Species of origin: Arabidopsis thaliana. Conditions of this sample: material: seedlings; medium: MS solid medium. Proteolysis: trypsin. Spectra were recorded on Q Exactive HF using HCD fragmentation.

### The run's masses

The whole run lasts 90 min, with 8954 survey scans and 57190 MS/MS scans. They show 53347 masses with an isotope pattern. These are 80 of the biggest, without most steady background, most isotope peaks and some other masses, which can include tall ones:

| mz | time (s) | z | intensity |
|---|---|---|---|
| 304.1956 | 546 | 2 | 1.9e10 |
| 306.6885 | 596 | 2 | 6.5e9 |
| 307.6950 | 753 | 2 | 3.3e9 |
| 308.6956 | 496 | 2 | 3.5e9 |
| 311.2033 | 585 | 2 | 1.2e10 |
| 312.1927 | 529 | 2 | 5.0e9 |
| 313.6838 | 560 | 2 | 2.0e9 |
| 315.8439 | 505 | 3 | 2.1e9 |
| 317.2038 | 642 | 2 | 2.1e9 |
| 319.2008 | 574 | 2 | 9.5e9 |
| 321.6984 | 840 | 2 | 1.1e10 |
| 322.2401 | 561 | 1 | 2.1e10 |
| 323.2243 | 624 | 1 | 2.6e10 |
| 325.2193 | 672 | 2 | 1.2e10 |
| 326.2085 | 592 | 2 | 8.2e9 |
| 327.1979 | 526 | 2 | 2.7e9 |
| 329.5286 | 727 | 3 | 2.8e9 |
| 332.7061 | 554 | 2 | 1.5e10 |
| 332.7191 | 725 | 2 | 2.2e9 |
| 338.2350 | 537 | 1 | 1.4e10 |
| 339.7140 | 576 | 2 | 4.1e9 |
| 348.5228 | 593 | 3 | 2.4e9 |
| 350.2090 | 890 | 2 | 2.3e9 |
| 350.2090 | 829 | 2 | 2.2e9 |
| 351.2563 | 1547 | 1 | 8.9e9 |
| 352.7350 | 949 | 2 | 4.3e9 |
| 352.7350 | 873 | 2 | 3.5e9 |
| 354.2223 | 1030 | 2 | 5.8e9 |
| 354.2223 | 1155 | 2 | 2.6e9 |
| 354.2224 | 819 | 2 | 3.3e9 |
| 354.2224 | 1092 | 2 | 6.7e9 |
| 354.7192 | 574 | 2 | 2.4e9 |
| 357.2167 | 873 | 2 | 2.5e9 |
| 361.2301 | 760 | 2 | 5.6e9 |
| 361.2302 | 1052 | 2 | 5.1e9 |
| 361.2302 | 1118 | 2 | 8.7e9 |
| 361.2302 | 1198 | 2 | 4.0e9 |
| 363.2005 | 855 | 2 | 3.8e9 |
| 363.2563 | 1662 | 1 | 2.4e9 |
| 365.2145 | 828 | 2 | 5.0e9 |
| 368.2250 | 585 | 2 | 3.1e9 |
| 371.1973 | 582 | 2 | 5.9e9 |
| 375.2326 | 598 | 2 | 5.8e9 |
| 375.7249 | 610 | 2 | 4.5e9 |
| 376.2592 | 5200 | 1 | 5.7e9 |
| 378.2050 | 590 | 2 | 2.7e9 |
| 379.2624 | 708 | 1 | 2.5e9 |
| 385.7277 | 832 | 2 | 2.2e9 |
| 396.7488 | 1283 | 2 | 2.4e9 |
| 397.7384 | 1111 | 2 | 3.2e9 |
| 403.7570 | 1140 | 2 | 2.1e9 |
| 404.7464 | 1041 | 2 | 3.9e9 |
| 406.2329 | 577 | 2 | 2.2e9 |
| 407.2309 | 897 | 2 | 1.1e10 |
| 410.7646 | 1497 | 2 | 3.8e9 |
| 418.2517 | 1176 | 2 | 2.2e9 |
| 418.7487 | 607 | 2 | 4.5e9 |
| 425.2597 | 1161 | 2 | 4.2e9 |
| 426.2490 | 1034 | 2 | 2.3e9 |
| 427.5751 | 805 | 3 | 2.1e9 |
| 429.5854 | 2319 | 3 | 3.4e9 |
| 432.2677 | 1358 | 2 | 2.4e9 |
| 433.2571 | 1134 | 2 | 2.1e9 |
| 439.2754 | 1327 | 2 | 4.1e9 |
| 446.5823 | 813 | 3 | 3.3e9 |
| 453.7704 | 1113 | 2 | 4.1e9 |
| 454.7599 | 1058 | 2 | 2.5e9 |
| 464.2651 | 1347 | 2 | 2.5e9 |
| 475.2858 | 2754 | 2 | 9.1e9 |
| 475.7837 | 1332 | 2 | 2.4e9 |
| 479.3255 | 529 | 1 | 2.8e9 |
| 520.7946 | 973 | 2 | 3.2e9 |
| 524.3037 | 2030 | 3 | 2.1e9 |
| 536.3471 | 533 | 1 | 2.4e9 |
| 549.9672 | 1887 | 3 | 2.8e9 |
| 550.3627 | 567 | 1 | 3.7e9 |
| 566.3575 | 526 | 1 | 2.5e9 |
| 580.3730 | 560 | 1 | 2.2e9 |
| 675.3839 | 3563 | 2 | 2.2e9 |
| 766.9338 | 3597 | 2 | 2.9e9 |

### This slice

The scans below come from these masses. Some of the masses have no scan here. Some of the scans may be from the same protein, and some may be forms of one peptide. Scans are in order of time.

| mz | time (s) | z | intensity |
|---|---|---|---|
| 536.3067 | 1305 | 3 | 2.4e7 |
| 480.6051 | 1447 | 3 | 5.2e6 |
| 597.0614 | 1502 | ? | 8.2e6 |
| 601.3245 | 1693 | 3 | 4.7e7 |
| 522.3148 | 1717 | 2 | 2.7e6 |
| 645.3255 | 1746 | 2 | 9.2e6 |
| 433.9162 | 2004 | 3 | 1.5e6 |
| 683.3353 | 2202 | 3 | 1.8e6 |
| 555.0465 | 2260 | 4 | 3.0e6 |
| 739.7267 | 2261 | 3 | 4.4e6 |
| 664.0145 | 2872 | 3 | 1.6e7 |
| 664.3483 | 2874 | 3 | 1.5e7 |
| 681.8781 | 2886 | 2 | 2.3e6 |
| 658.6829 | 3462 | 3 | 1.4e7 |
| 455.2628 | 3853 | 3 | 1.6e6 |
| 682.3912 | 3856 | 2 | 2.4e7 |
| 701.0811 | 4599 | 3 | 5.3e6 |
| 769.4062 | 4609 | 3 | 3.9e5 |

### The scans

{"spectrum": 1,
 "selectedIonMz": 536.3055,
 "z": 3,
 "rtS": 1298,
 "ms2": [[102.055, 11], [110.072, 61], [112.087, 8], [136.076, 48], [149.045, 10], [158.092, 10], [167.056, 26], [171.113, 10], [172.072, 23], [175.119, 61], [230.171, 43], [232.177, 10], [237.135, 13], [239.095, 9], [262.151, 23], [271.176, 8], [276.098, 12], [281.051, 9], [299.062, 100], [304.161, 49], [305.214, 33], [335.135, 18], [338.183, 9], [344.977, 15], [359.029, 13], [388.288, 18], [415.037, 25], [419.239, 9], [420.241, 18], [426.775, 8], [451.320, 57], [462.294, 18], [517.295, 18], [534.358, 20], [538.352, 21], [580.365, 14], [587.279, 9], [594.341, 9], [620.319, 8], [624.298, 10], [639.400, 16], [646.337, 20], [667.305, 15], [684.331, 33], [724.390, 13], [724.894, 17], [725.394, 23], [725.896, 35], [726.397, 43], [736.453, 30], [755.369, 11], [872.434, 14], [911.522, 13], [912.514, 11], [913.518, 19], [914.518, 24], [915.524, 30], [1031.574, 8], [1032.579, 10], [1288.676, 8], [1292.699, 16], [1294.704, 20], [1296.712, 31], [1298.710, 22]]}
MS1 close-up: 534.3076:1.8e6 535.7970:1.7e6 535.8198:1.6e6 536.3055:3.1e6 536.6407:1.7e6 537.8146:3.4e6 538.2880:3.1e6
Ions assigned:
m/z 175.119: y1
m/z 304.161: y2
m/z 684.331: y6
m/z 305.214: intact tag
m/z 462.294: b3++
m/z 420.241: b1
m/z 667.305: y6-NH3
m/z 102.055: E immonium
m/z 755.369: y7
m/z 158.092: y1-NH3
m/z 594.341: y8++
m/z 587.279: y5
m/z 112.087: R-NH3 immonium
m/z 426.775: b2++
Rank 1: [TMTpro]-DK[TMTpro]APPGEER 99%

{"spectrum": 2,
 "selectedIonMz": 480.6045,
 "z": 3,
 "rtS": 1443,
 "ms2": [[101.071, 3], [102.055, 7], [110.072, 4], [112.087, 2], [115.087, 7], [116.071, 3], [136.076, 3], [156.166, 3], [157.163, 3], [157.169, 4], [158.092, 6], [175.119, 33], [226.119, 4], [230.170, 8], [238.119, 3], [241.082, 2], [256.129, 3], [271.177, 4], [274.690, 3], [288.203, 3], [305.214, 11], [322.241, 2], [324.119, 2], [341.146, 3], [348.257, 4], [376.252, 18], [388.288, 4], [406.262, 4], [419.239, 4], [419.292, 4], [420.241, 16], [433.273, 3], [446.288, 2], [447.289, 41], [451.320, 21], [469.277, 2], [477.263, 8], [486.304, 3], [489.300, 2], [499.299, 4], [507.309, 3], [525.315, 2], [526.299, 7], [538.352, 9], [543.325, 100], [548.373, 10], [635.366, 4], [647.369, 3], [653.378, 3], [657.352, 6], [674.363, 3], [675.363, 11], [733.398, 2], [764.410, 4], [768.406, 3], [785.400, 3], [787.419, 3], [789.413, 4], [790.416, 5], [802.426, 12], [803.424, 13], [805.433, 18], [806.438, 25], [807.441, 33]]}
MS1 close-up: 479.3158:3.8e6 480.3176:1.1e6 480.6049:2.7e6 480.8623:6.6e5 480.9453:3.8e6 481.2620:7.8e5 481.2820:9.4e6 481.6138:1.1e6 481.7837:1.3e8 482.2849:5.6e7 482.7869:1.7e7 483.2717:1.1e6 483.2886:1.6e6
Ions assigned:
m/z 447.289: b2
m/z 451.320: y1
m/z 376.252: b1
m/z 305.214: intact tag
m/z 538.352: y2
m/z 419.292: a2
m/z 635.366: y3-H2O
m/z 348.257: a1
m/z 101.071: Q immonium
m/z 768.406: y4
m/z 653.378: y3
m/z 787.419: b5
Rank 1: [TMTpro]-AAPQDDSK[TMTpro] 90%

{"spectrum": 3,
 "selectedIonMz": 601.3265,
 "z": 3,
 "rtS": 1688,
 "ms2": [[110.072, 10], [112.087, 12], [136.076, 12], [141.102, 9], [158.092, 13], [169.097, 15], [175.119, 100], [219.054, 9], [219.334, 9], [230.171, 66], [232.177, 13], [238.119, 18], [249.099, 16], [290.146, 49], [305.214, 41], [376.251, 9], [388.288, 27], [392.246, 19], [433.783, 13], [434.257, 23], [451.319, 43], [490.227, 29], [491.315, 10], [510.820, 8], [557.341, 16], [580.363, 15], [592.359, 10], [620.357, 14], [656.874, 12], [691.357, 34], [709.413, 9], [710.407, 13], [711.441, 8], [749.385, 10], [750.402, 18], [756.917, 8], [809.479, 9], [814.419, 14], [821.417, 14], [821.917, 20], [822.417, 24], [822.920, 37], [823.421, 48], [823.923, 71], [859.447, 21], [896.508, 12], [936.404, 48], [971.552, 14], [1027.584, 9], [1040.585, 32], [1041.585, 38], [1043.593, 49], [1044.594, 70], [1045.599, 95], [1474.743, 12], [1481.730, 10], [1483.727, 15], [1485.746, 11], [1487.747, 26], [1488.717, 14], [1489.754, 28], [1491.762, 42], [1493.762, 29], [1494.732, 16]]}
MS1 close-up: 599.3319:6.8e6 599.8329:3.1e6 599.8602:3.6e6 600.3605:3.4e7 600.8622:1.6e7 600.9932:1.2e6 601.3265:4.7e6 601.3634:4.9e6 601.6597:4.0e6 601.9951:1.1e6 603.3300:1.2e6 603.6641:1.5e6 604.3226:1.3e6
Ions assigned:
m/z 175.119: y1
m/z 290.146: y2
m/z 936.404: y8
m/z 305.214: intact tag
m/z 490.227: y4
m/z 434.257: b1
m/z 814.419: b9++
m/z 158.092: y1-NH3
m/z 433.783: b2++
m/z 136.076: Y immonium
m/z 112.087: R-NH3 immonium
m/z 656.874: b6++
m/z 592.359: b5++
m/z 510.820: b4++
m/z 756.917: b8++
Rank 1: [TMTpro]-EK[TMTpro]PGYEAEDR 99%

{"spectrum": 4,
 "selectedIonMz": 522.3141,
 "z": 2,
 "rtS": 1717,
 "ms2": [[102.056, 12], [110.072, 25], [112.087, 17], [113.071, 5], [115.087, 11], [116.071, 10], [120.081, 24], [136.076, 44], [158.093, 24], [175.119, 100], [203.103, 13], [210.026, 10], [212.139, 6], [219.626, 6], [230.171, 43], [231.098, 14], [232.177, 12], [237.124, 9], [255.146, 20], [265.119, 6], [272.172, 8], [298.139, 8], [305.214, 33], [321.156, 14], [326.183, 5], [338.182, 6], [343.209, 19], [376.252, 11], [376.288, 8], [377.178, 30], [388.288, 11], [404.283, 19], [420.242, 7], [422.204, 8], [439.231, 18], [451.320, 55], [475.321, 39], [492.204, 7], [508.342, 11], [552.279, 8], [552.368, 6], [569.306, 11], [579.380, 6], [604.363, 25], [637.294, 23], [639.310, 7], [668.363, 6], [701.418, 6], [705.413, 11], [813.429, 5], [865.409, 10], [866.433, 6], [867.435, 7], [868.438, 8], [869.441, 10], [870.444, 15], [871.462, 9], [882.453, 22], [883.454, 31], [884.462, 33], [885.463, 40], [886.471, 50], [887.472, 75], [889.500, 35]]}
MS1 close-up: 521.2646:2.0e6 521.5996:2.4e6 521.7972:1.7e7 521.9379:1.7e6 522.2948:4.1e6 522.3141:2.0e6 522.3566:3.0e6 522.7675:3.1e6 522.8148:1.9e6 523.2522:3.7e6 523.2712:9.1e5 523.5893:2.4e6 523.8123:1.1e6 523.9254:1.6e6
Ions assigned:
m/z 175.119: y1
m/z 475.321: b2
m/z 305.214: intact tag
m/z 158.093: y1-NH3
m/z 255.146: y2-NH3
m/z 343.209: y3
m/z 112.087: R-NH3 immonium
m/z 102.056: E immonium
m/z 376.252: b1
m/z 569.306: y5
m/z 552.279: y5-NH3
m/z 298.139: int PEA
m/z 272.172: y2
m/z 701.418: b4
m/z 326.183: y3-NH3
Rank 1: [TMTpro]-AVPEAPR 80%

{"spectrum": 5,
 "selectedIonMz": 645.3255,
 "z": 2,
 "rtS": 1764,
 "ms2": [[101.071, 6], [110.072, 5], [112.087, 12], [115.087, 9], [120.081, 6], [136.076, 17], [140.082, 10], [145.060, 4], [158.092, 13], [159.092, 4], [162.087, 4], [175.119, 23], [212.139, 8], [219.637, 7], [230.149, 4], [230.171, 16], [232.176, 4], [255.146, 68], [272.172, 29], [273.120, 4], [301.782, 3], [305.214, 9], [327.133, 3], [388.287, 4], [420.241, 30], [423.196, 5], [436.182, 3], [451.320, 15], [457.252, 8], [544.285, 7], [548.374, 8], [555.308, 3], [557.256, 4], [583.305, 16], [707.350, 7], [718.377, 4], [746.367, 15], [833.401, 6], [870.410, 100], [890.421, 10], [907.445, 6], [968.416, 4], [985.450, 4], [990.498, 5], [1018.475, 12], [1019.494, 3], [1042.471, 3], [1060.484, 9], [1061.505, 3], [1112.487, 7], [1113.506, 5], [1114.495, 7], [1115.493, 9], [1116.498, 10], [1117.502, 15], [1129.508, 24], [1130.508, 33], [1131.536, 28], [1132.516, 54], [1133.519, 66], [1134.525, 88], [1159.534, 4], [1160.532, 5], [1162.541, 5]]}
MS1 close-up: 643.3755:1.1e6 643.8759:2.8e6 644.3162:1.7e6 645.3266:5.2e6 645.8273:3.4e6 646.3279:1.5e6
Ions assigned:
m/z 870.410: y7
m/z 255.146: y2-NH3
m/z 420.241: b1
m/z 272.172: y2
m/z 175.119: y1
m/z 136.076: Y immonium
m/z 583.305: b2
m/z 746.367: b3
m/z 158.092: y1-NH3
m/z 112.087: R-NH3 immonium
m/z 1018.475: b6
m/z 890.421: b5
m/z 305.214: intact tag
m/z 457.252: y4
m/z 544.285: y5
m/z 707.350: y6
m/z 101.071: Q immonium
m/z 833.401: b4
m/z 718.377: a3
m/z 273.120: int SGQ
m/z 436.182: int YSGQ
m/z 555.308: a2
Rank 1: [TMTpro]-DYYSGQPR 99%

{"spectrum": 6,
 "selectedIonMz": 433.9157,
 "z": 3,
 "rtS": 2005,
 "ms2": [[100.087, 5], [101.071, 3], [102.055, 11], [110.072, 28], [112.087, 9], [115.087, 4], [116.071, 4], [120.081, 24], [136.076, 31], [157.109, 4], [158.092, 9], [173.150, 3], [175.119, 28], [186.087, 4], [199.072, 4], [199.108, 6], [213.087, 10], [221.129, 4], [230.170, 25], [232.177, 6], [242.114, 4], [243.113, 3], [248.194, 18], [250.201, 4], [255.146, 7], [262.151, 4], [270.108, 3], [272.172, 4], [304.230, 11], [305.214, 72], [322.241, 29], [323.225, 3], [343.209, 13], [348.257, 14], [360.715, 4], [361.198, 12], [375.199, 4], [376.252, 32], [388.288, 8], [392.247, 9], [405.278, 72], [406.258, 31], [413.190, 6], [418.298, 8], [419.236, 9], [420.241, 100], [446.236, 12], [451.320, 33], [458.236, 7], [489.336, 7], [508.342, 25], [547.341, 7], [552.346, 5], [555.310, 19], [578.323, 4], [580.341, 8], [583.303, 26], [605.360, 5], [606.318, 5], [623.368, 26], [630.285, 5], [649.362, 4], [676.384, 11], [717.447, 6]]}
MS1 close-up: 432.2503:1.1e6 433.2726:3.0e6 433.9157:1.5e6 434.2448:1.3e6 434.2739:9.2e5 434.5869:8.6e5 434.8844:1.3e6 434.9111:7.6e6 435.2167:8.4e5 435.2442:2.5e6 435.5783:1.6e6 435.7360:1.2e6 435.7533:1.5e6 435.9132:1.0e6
Ions assigned:
m/z 305.214: intact tag
m/z 175.119: y1
m/z 110.072: H immonium
m/z 446.236: y4
m/z 102.055: E immonium
m/z 158.092: y1-NH3
m/z 112.087: R-NH3 immonium
m/z 418.298: b1
m/z 489.336: b2
m/z 717.447: b4
m/z 375.199: y3
m/z 157.109: y1-H2O
Rank 1: [TMTpro]-IALDHAAER 90%

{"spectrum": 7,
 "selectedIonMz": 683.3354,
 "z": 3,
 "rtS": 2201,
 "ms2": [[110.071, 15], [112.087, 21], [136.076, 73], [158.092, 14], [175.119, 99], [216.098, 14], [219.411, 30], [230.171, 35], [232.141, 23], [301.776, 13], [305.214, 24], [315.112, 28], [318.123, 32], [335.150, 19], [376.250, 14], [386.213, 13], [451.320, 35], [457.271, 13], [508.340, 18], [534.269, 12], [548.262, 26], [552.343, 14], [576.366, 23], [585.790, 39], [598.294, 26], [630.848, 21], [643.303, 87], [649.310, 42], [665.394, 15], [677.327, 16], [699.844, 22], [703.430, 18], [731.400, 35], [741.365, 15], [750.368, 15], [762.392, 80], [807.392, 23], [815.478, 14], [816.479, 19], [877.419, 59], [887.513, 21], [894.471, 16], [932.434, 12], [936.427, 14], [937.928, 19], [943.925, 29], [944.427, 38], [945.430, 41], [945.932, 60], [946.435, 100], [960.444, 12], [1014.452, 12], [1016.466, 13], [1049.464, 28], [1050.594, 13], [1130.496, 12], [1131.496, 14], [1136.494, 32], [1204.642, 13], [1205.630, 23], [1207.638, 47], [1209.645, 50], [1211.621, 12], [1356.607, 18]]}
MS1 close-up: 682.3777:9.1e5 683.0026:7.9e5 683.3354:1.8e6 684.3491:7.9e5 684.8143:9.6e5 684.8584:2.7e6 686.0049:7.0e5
Ions assigned:
m/z 175.119: y1
m/z 643.303: b9++
m/z 762.392: y6
m/z 136.076: Y immonium
m/z 877.419: y7
m/z 649.310: y5
m/z 585.790: b8++
m/z 731.400: b4-NH3
m/z 318.123: y2-NH3
m/z 1136.494: y10
m/z 1049.464: y9
m/z 548.262: y4
m/z 305.214: intact tag
m/z 807.392: b12++
m/z 699.844: b10++
m/z 112.087: R-NH3 immonium
m/z 335.150: y2
m/z 894.471: b5-NH3
m/z 677.327: p-NH3+++
m/z 750.368: b11++
m/z 741.365: b11-H2O++
m/z 216.098: int TN
m/z 158.092: y1-NH3
Rank 1: [TMTpro]-RTEGYSGDDLTNVC[Carbamidomethyl]R isolated at M+1 99%

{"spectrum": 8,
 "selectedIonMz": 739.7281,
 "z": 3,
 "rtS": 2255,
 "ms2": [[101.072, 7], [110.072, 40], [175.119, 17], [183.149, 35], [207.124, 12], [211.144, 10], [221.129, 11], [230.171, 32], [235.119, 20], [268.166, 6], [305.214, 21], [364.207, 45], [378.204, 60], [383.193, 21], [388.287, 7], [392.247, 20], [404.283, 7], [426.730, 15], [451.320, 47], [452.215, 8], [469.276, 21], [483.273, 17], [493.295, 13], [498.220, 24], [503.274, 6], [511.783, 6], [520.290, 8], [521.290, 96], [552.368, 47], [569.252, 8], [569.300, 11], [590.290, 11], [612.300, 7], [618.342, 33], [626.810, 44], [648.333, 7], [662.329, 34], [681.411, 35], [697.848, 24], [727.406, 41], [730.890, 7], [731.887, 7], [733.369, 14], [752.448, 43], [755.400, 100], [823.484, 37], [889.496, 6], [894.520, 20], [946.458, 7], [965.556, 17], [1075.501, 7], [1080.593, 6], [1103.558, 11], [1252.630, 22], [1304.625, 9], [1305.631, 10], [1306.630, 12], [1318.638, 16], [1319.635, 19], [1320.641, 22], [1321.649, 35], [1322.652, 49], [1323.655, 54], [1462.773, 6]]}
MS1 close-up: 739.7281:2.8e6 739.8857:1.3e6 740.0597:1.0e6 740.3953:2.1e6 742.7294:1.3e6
Ions assigned:
m/z 755.400: b4
m/z 521.290: b2
m/z 378.204: b4++
m/z 1323.655: b10
m/z 552.368: y2
m/z 451.320: y1
m/z 626.810: b9++
m/z 752.448: y4
m/z 727.406: a4
m/z 110.072: H immonium
m/z 823.484: y5
m/z 183.149: int PI-CO
m/z 681.411: y3
m/z 662.329: b10++
m/z 618.342: b3
m/z 697.848: b11++
m/z 498.220: int PIGDD
m/z 383.193: int PIGD
m/z 305.214: intact tag
m/z 392.247: b1
m/z 235.119: int PH
m/z 894.520: y6
m/z 483.273: b6++
m/z 426.730: b5++
m/z 733.369: b12++
m/z 493.295: a2
m/z 207.124: int PH-CO
m/z 1306.630: b10-H2O iso1
m/z 569.300: b8++
m/z 211.144: int PI
m/z 1305.631: b10-H2O
m/z 731.887: y12++
m/z 268.166: int PIG
m/z 503.274: b2-H2O
m/z 1080.593: y8
m/z 1462.773: y12
m/z 511.783: b7++
Rank 1: [TMTpro]-SEPHPIGDDAAAAETK[TMTpro] 99%

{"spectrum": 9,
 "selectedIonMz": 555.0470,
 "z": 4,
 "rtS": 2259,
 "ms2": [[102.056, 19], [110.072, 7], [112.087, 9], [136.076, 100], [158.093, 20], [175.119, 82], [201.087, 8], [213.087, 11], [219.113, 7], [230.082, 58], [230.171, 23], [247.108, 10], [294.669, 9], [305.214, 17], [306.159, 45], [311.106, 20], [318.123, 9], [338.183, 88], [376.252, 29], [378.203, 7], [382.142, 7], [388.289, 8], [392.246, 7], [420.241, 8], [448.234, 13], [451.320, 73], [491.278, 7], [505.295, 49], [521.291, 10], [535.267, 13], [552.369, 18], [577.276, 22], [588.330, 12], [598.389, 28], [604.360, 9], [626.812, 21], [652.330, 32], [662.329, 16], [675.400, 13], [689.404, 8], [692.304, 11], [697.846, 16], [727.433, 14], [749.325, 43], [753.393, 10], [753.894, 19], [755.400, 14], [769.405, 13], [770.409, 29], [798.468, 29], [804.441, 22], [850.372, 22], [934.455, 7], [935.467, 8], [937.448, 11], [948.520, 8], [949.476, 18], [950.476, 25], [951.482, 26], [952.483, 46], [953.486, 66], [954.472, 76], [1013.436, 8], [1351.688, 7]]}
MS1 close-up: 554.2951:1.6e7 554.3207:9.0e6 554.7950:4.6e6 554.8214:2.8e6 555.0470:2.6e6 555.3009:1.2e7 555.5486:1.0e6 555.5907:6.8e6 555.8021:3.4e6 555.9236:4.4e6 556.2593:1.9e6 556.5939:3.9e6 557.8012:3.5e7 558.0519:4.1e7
Same neutral mass as scan 8, in a different charge state and at about the same time. Recurring here: scan 8's b2, b4, b4++, b9++, b10++, b11++, y1 and y2.
Ions assigned:
m/z 451.320: y1
m/z 626.812: b9++
m/z 102.056: E immonium
m/z 552.369: y2
m/z 305.214: intact tag
m/z 662.329: b10++
m/z 697.846: b11++
m/z 755.400: b4
m/z 521.291: b2
m/z 948.520: y7-NH3
m/z 110.072: H immonium
m/z 392.246: b1
m/z 378.203: b4++
Rank 1: [TMTpro]-SEPHPIGDDAAAAETK[TMTpro] 90%
Apparently also in the isolation window: [TMTpro]-AEM[Oxidation]YTGDEIC[Carbamidomethyl]R, 3+, precursor 555.59. Ions: y1 175.119, y3 448.234, b2 505.295, y4 577.276, b3 652.330, y5 692.304, y6 749.325, y7 850.372, y8 1013.436

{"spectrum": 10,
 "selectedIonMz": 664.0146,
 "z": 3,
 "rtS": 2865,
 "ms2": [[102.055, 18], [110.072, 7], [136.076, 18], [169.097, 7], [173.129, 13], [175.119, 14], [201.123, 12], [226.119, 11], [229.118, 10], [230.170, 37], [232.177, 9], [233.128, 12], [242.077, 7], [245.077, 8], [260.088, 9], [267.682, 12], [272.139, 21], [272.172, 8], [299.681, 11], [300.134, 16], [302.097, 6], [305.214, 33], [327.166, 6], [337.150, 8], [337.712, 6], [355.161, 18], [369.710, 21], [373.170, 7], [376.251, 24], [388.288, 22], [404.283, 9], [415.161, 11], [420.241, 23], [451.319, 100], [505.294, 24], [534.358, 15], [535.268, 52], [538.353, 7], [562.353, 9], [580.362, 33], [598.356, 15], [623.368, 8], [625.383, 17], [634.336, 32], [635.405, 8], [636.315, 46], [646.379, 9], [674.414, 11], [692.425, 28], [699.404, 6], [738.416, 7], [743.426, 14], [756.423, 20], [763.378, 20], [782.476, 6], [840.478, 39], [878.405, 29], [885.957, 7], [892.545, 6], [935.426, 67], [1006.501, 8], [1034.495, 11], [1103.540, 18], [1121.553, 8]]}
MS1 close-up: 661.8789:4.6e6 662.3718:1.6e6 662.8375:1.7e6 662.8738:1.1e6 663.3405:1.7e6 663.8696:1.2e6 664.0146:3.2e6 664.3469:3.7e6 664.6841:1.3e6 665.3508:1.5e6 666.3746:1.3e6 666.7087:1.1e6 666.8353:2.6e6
Ions assigned:
m/z 451.319: y1
m/z 935.426: b6
m/z 305.214: intact tag
m/z 634.336: b3
m/z 878.405: b5
m/z 692.425: y4-CH4SO
m/z 505.294: b2
m/z 376.251: b1
m/z 369.710: y4-H2O++
m/z 756.423: y4
m/z 763.378: b4
m/z 102.055: E immonium
m/z 598.356: y2
m/z 534.358: y2-CH4SO
m/z 267.682: y2-CH4SO++
m/z 299.681: y2++
m/z 1034.495: b7
m/z 635.405: y3-CH4SO
m/z 1006.501: a7
m/z 738.416: y4-H2O
m/z 699.404: y3
m/z 302.097: int EDG
m/z 892.545: y6-CH4SO
Rank 1: [TMTpro]-AEEEDGVSLGTM[Oxidation]K[TMTpro] 99%

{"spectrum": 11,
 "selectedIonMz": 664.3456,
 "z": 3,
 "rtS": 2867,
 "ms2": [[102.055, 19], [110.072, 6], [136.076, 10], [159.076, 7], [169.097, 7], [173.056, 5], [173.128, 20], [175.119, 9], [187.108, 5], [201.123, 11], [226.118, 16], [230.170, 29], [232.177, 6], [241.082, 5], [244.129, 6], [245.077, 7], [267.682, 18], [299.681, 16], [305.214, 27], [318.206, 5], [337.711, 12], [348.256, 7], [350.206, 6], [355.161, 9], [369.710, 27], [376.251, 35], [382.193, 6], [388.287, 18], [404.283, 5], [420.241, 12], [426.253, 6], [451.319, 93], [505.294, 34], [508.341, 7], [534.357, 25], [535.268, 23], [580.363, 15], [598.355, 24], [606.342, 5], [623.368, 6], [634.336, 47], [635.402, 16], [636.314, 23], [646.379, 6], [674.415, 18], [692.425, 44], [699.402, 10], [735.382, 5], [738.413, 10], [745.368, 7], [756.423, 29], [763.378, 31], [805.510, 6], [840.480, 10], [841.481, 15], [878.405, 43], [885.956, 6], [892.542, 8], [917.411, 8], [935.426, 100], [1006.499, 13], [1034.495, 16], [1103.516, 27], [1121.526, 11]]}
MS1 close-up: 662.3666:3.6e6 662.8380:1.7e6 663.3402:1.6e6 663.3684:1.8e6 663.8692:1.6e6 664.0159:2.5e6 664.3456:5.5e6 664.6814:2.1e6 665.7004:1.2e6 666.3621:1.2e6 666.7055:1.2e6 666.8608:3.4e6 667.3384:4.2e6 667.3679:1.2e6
Ions assigned:
m/z 935.426: b6
m/z 451.319: y1
m/z 634.336: b3
m/z 692.425: y4-CH4SO
m/z 878.405: b5
m/z 376.251: b1
m/z 505.294: b2
m/z 763.378: b4
m/z 756.423: y4
m/z 305.214: intact tag
m/z 1103.516: b8-H2O
m/z 369.710: y4-H2O++
m/z 534.357: y2-CH4SO
m/z 598.355: y2
m/z 173.128: int SL-CO
m/z 102.055: E immonium
m/z 267.682: y2-CH4SO++
m/z 226.118: int GVS-H2O
m/z 299.681: y2++
m/z 1034.495: b7
m/z 635.402: y3-CH4SO
m/z 1006.499: a7
m/z 1121.526: b8
m/z 201.123: int SL
m/z 699.402: y3
m/z 738.413: y4-H2O
m/z 892.542: y6-CH4SO
m/z 917.411: b6-H2O
m/z 348.256: a1
m/z 169.097: int VS-H2O
m/z 245.077: int ED
m/z 745.368: b4-H2O
m/z 159.076: int GT
m/z 805.510: y5-CH4SO
m/z 350.206: y3++
m/z 244.129: int GVS
m/z 426.253: y5-H2O++
m/z 606.342: a3
m/z 735.382: a4
m/z 187.108: int VS
m/z 173.056: int DG
m/z 318.206: y3-CH4SO++
Rank 1: [TMTpro]-AEEEDGVSLGTM[Oxidation]K[TMTpro] isolated at M+1 99%

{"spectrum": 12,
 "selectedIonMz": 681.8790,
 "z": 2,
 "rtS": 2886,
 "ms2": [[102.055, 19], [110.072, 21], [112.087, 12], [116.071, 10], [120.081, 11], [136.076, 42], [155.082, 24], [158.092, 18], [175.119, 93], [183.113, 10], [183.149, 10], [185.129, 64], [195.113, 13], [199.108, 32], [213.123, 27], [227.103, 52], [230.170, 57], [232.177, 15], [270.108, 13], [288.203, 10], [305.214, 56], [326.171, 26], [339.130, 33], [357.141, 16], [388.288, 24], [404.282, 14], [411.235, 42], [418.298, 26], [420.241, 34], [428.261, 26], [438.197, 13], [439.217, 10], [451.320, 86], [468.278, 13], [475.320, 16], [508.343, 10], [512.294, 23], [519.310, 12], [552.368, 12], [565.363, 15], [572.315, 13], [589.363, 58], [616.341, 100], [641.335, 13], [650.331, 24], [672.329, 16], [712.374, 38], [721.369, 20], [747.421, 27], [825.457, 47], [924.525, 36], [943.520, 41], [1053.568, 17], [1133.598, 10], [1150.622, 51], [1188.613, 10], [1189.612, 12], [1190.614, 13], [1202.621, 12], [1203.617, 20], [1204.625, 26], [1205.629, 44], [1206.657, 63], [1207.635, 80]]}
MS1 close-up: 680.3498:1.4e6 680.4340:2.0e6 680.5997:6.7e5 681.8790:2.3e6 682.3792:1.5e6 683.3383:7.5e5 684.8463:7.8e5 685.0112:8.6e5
Ions assigned:
m/z 616.341: y6
m/z 175.119: y1
m/z 305.214: intact tag
m/z 411.235: y4-NH3
m/z 943.520: y9
m/z 420.241: b1
m/z 747.421: b4
m/z 428.261: y4
m/z 158.092: y1-NH3
m/z 519.310: b2
m/z 112.087: R-NH3 immonium
Rank 1: [TMTpro]-DVLDSTPGVR 99%

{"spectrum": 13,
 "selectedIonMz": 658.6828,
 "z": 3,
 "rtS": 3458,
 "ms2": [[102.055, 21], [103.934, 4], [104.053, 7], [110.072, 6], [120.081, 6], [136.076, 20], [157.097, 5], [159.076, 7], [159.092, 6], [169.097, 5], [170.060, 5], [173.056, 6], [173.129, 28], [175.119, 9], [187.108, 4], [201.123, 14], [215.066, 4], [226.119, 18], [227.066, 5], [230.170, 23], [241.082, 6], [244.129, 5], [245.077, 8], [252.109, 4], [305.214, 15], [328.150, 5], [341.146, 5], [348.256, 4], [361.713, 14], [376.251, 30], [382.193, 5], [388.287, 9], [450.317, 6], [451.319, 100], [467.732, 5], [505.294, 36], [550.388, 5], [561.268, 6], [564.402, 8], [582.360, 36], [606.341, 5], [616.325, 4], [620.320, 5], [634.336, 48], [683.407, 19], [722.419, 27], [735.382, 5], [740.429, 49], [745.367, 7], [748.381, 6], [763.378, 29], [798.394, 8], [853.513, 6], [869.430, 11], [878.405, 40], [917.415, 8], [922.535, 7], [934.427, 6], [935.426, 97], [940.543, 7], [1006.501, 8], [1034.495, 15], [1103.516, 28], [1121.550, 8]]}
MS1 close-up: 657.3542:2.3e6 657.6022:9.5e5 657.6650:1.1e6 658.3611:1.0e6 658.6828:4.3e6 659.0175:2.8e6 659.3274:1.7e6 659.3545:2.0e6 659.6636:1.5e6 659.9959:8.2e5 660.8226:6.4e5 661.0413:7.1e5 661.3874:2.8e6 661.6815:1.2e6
Against scan 10, this peptide measures about 16.00 Da lighter. The peaks in common include scan 10's b1, b2, b3, b4, b5, b6, b7 and y1. Shifted by that mass: scan 10's y2 to 582.360, y3 to 683.407, y4 to 740.429.
Ions assigned:
m/z 451.319: y1
m/z 935.426: b6
m/z 740.429: y4
m/z 634.336: b3
m/z 878.405: b5
m/z 582.360: y2
m/z 505.294: b2
m/z 376.251: b1
m/z 763.378: b4
m/z 1103.516: b8-H2O
m/z 173.129: int SL-CO
m/z 722.419: y4-H2O
m/z 102.055: E immonium
m/z 683.407: y3
m/z 226.119: int GVS-H2O
m/z 305.214: intact tag
m/z 1034.495: b7
m/z 201.123: int SL
m/z 361.713: y4-H2O++
m/z 917.415: b6-H2O
m/z 1006.501: a7
m/z 245.077: int ED
m/z 922.535: y6-H2O
m/z 104.053: M immonium
m/z 940.543: y6
m/z 745.367: b4-H2O
m/z 159.076: int GT
m/z 173.056: int DG
m/z 853.513: y5
m/z 735.382: y11++
m/z 244.129: int GVS
m/z 157.097: int GV
m/z 169.097: int VS-H2O
m/z 227.066: int ED-H2O
m/z 348.256: a1
m/z 616.325: b3-H2O
m/z 187.108: int VS
Rank 1: [TMTpro]-AEEEDGVSLGTMK[TMTpro] 99%

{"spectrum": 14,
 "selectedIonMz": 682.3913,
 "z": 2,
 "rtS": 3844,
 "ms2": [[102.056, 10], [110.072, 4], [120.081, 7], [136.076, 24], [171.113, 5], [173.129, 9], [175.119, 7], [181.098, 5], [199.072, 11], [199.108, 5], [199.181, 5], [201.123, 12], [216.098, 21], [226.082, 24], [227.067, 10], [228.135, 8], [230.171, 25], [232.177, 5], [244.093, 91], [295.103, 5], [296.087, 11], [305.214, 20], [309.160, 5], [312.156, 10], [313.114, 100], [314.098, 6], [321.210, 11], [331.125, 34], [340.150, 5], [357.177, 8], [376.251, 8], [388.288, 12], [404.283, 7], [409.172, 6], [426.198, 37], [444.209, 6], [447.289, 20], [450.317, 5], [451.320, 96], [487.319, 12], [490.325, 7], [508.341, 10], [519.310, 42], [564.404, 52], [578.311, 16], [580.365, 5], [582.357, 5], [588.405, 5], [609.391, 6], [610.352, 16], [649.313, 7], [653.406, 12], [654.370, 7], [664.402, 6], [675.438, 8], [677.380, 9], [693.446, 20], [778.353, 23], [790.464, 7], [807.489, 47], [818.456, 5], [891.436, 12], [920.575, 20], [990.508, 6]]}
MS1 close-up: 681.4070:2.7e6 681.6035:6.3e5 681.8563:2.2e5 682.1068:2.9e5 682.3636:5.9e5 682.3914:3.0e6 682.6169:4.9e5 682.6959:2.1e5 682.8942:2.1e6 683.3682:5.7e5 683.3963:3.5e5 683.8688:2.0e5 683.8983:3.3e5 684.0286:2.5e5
Ions assigned:
m/z 313.114: b3-H2O
m/z 451.320: y1
m/z 244.093: b2
m/z 564.404: y2
m/z 807.489: y4
m/z 426.198: b4-H2O
m/z 331.125: b3
m/z 226.082: b2-H2O
m/z 216.098: a2
m/z 920.575: y5
m/z 693.446: y3
m/z 305.214: intact tag
m/z 201.123: int SL
m/z 102.056: E immonium
m/z 227.067: b2-NH3
m/z 173.129: int SL-CO
m/z 675.438: y3-H2O
m/z 357.177: int INE
m/z 228.135: int IN
m/z 790.464: y4-NH3
m/z 314.098: b3-NH3
m/z 444.209: b4
Rank 1: NESLINELK[TMTpro] 99%

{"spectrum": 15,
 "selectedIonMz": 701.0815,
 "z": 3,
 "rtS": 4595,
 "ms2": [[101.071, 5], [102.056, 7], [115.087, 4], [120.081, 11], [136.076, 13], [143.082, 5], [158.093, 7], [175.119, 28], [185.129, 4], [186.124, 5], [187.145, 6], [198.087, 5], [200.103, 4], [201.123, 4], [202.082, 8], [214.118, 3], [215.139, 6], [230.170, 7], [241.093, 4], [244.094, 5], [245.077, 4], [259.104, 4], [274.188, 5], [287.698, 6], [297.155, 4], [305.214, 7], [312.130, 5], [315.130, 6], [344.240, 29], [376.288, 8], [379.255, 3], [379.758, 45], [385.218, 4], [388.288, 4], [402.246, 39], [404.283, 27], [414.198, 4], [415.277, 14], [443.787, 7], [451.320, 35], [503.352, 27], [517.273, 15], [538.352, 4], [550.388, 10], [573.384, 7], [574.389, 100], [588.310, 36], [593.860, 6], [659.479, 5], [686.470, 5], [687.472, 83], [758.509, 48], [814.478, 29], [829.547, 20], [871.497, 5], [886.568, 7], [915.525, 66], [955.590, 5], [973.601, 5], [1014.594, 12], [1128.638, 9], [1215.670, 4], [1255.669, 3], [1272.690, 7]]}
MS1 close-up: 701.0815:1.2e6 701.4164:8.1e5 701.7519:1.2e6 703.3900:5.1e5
Ions assigned:
m/z 574.389: b3
m/z 687.472: b4
m/z 915.525: y8
m/z 758.509: b5
m/z 402.246: y3
m/z 588.310: y5
m/z 814.478: y7
m/z 175.119: y1
m/z 503.352: b2
m/z 404.283: b1
m/z 829.547: b6
m/z 517.273: y4
m/z 1014.594: y9
m/z 1128.638: y10
m/z 202.082: int SN
m/z 376.288: a1
m/z 1272.690: y12
m/z 886.568: b7
m/z 305.214: intact tag
m/z 158.093: y1-NH3
m/z 215.139: int TL
m/z 315.130: int ADQ
m/z 187.145: int TL-CO
m/z 101.071: Q immonium
m/z 143.082: int AA
m/z 973.601: b8
m/z 186.124: int NV-CO
m/z 274.188: y2
m/z 659.479: a4
m/z 244.094: int DQ
m/z 955.590: b8-H2O
m/z 259.104: int GSN
m/z 241.093: int GSN-H2O
m/z 1215.670: y11
m/z 115.087: int AA-CO
m/z 185.129: int AL
m/z 201.123: int VT
m/z 200.103: int AAG
m/z 385.218: y3-NH3
m/z 414.198: int ADQV
m/z 214.118: int NV
m/z 1255.669: y12-NH3
Rank 1: [TMTpro]-VVALAAGSNVTLLADQVR 99%

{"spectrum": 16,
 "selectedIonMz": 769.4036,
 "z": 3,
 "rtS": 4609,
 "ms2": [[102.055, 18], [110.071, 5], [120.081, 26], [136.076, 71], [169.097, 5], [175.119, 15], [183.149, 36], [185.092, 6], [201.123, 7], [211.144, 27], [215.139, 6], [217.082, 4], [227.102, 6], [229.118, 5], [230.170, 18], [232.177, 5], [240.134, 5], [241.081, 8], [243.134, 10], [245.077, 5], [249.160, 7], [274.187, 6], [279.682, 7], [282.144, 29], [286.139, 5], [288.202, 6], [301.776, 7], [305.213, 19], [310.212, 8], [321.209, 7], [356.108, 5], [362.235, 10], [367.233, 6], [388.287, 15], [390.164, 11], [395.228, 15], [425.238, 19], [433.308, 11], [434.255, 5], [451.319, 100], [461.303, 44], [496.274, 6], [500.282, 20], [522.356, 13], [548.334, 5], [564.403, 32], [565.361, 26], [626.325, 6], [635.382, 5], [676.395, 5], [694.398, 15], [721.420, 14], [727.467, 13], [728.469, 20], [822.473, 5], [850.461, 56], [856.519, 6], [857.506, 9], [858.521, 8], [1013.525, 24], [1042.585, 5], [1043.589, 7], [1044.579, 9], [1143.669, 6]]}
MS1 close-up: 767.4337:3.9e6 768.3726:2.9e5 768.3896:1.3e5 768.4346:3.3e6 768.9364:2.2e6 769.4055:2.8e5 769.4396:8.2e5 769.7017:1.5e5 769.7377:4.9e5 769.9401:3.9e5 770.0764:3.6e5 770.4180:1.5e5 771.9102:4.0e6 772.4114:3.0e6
Ions assigned:
m/z 451.319: y1
m/z 136.076: Y immonium
m/z 850.461: b5
m/z 461.303: b2
m/z 565.361: y2
m/z 1013.525: b6
m/z 305.213: intact tag
m/z 102.055: E immonium
m/z 694.398: y3
m/z 721.420: b4
m/z 390.164: int PYE
m/z 433.308: a2
m/z 362.235: b1
m/z 243.134: int LE
m/z 201.123: int DL-CO
m/z 215.139: int LE-CO
m/z 229.118: int DL
m/z 245.077: int ED
m/z 548.334: y2-NH3
m/z 676.395: y3-H2O
m/z 217.082: int ED-CO
Rank 1: [TMTpro]-GVPYEYLEEDLENK[TMTpro] 98%

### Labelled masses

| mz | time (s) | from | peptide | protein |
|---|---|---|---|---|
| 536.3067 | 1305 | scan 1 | [TMTpro]-DK[TMTpro]APPGEER | Uncharacterized protein At2g36145 (Q67XT7) |
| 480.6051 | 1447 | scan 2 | [TMTpro]-AAPQDDSK[TMTpro] | a variant or close relative of Methionyl-tRNA formyltransferase, mitochondrial (A0A7G2E588) |
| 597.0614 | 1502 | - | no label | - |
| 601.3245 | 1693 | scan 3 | [TMTpro]-EK[TMTpro]PGYEAEDR | SCL30 |
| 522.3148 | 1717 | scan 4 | [TMTpro]-AVPEAPR (uncertain) | DXR, if the peptide is right |
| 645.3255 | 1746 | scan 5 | [TMTpro]-DYYSGQPR | SCL30 |
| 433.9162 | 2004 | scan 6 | [TMTpro]-IALDHAAER | Methionyl-tRNA formyltransferase, mitochondrial (A0A7G2E588) |
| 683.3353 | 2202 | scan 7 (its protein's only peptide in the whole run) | [TMTpro]-RTEGYSGDDLTNVC[Carbamidomethyl]R isolated at M+1 | AAA1 (rests on one peptide) |
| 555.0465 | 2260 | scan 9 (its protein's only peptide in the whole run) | [TMTpro]-SEPHPIGDDAAAAETK[TMTpro] | GPT1 (rests on one peptide) |
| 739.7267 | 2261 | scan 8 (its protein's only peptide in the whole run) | [TMTpro]-SEPHPIGDDAAAAETK[TMTpro] | GPT1 (rests on one peptide) |
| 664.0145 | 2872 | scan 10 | [TMTpro]-AEEEDGVSLGTM[Oxidation]K[TMTpro] | Uncharacterized protein At2g36145 (Q67XT7) |
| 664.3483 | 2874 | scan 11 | [TMTpro]-AEEEDGVSLGTM[Oxidation]K[TMTpro] isolated at M+1 | Uncharacterized protein At2g36145 (Q67XT7) |
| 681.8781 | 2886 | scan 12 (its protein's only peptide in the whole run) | [TMTpro]-DVLDSTPGVR | AAA1 (rests on one peptide) |
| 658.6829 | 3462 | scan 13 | [TMTpro]-AEEEDGVSLGTMK[TMTpro] | Uncharacterized protein At2g36145 (Q67XT7) |
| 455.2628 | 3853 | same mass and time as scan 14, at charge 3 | NESLINELK[TMTpro] | DXR |
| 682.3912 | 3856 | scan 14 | NESLINELK[TMTpro] | DXR |
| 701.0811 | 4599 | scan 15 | [TMTpro]-VVALAAGSNVTLLADQVR | DXR |
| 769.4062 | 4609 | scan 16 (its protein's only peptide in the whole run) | [TMTpro]-GVPYEYLEEDLENK[TMTpro] | GSTU6 (rests on one peptide) |

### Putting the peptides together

- Scans 1, 10, 11 and 13: 2 peptides of Uncharacterized protein At2g36145 (At2g36145, Q67XT7). These scans cover residues 65-77 and 162-170 of its 189 residues.
- Scans 2 and 6: 2 peptides of Methionyl-tRNA formyltransferase, mitochondrial (AT9943_LOCUS4780, A0A7G2E588) or of its close relatives.
- Scans 3 and 5: 2 peptides of Serine/arginine-rich SC35-like splicing factor SCL30 (SCL30, Q8L3X8). These scans cover residues 81-88 and 229-238 of its 262 residues.
- Scans 7 and 12: 2 peptides of Katanin p60 ATPase-containing subunit A1 (AAA1, Q9SEX2). These scans cover residues 228-237 and 443-457 of its 523 residues.
- Scans 14 and 15: 2 peptides of 1-deoxy-D-xylulose 5-phosphate reductoisomerase, chloroplastic (DXR, Q9XFS9). These scans cover residues 109-126 and 137-145 of its 477 residues. Scan 4 may belong here too.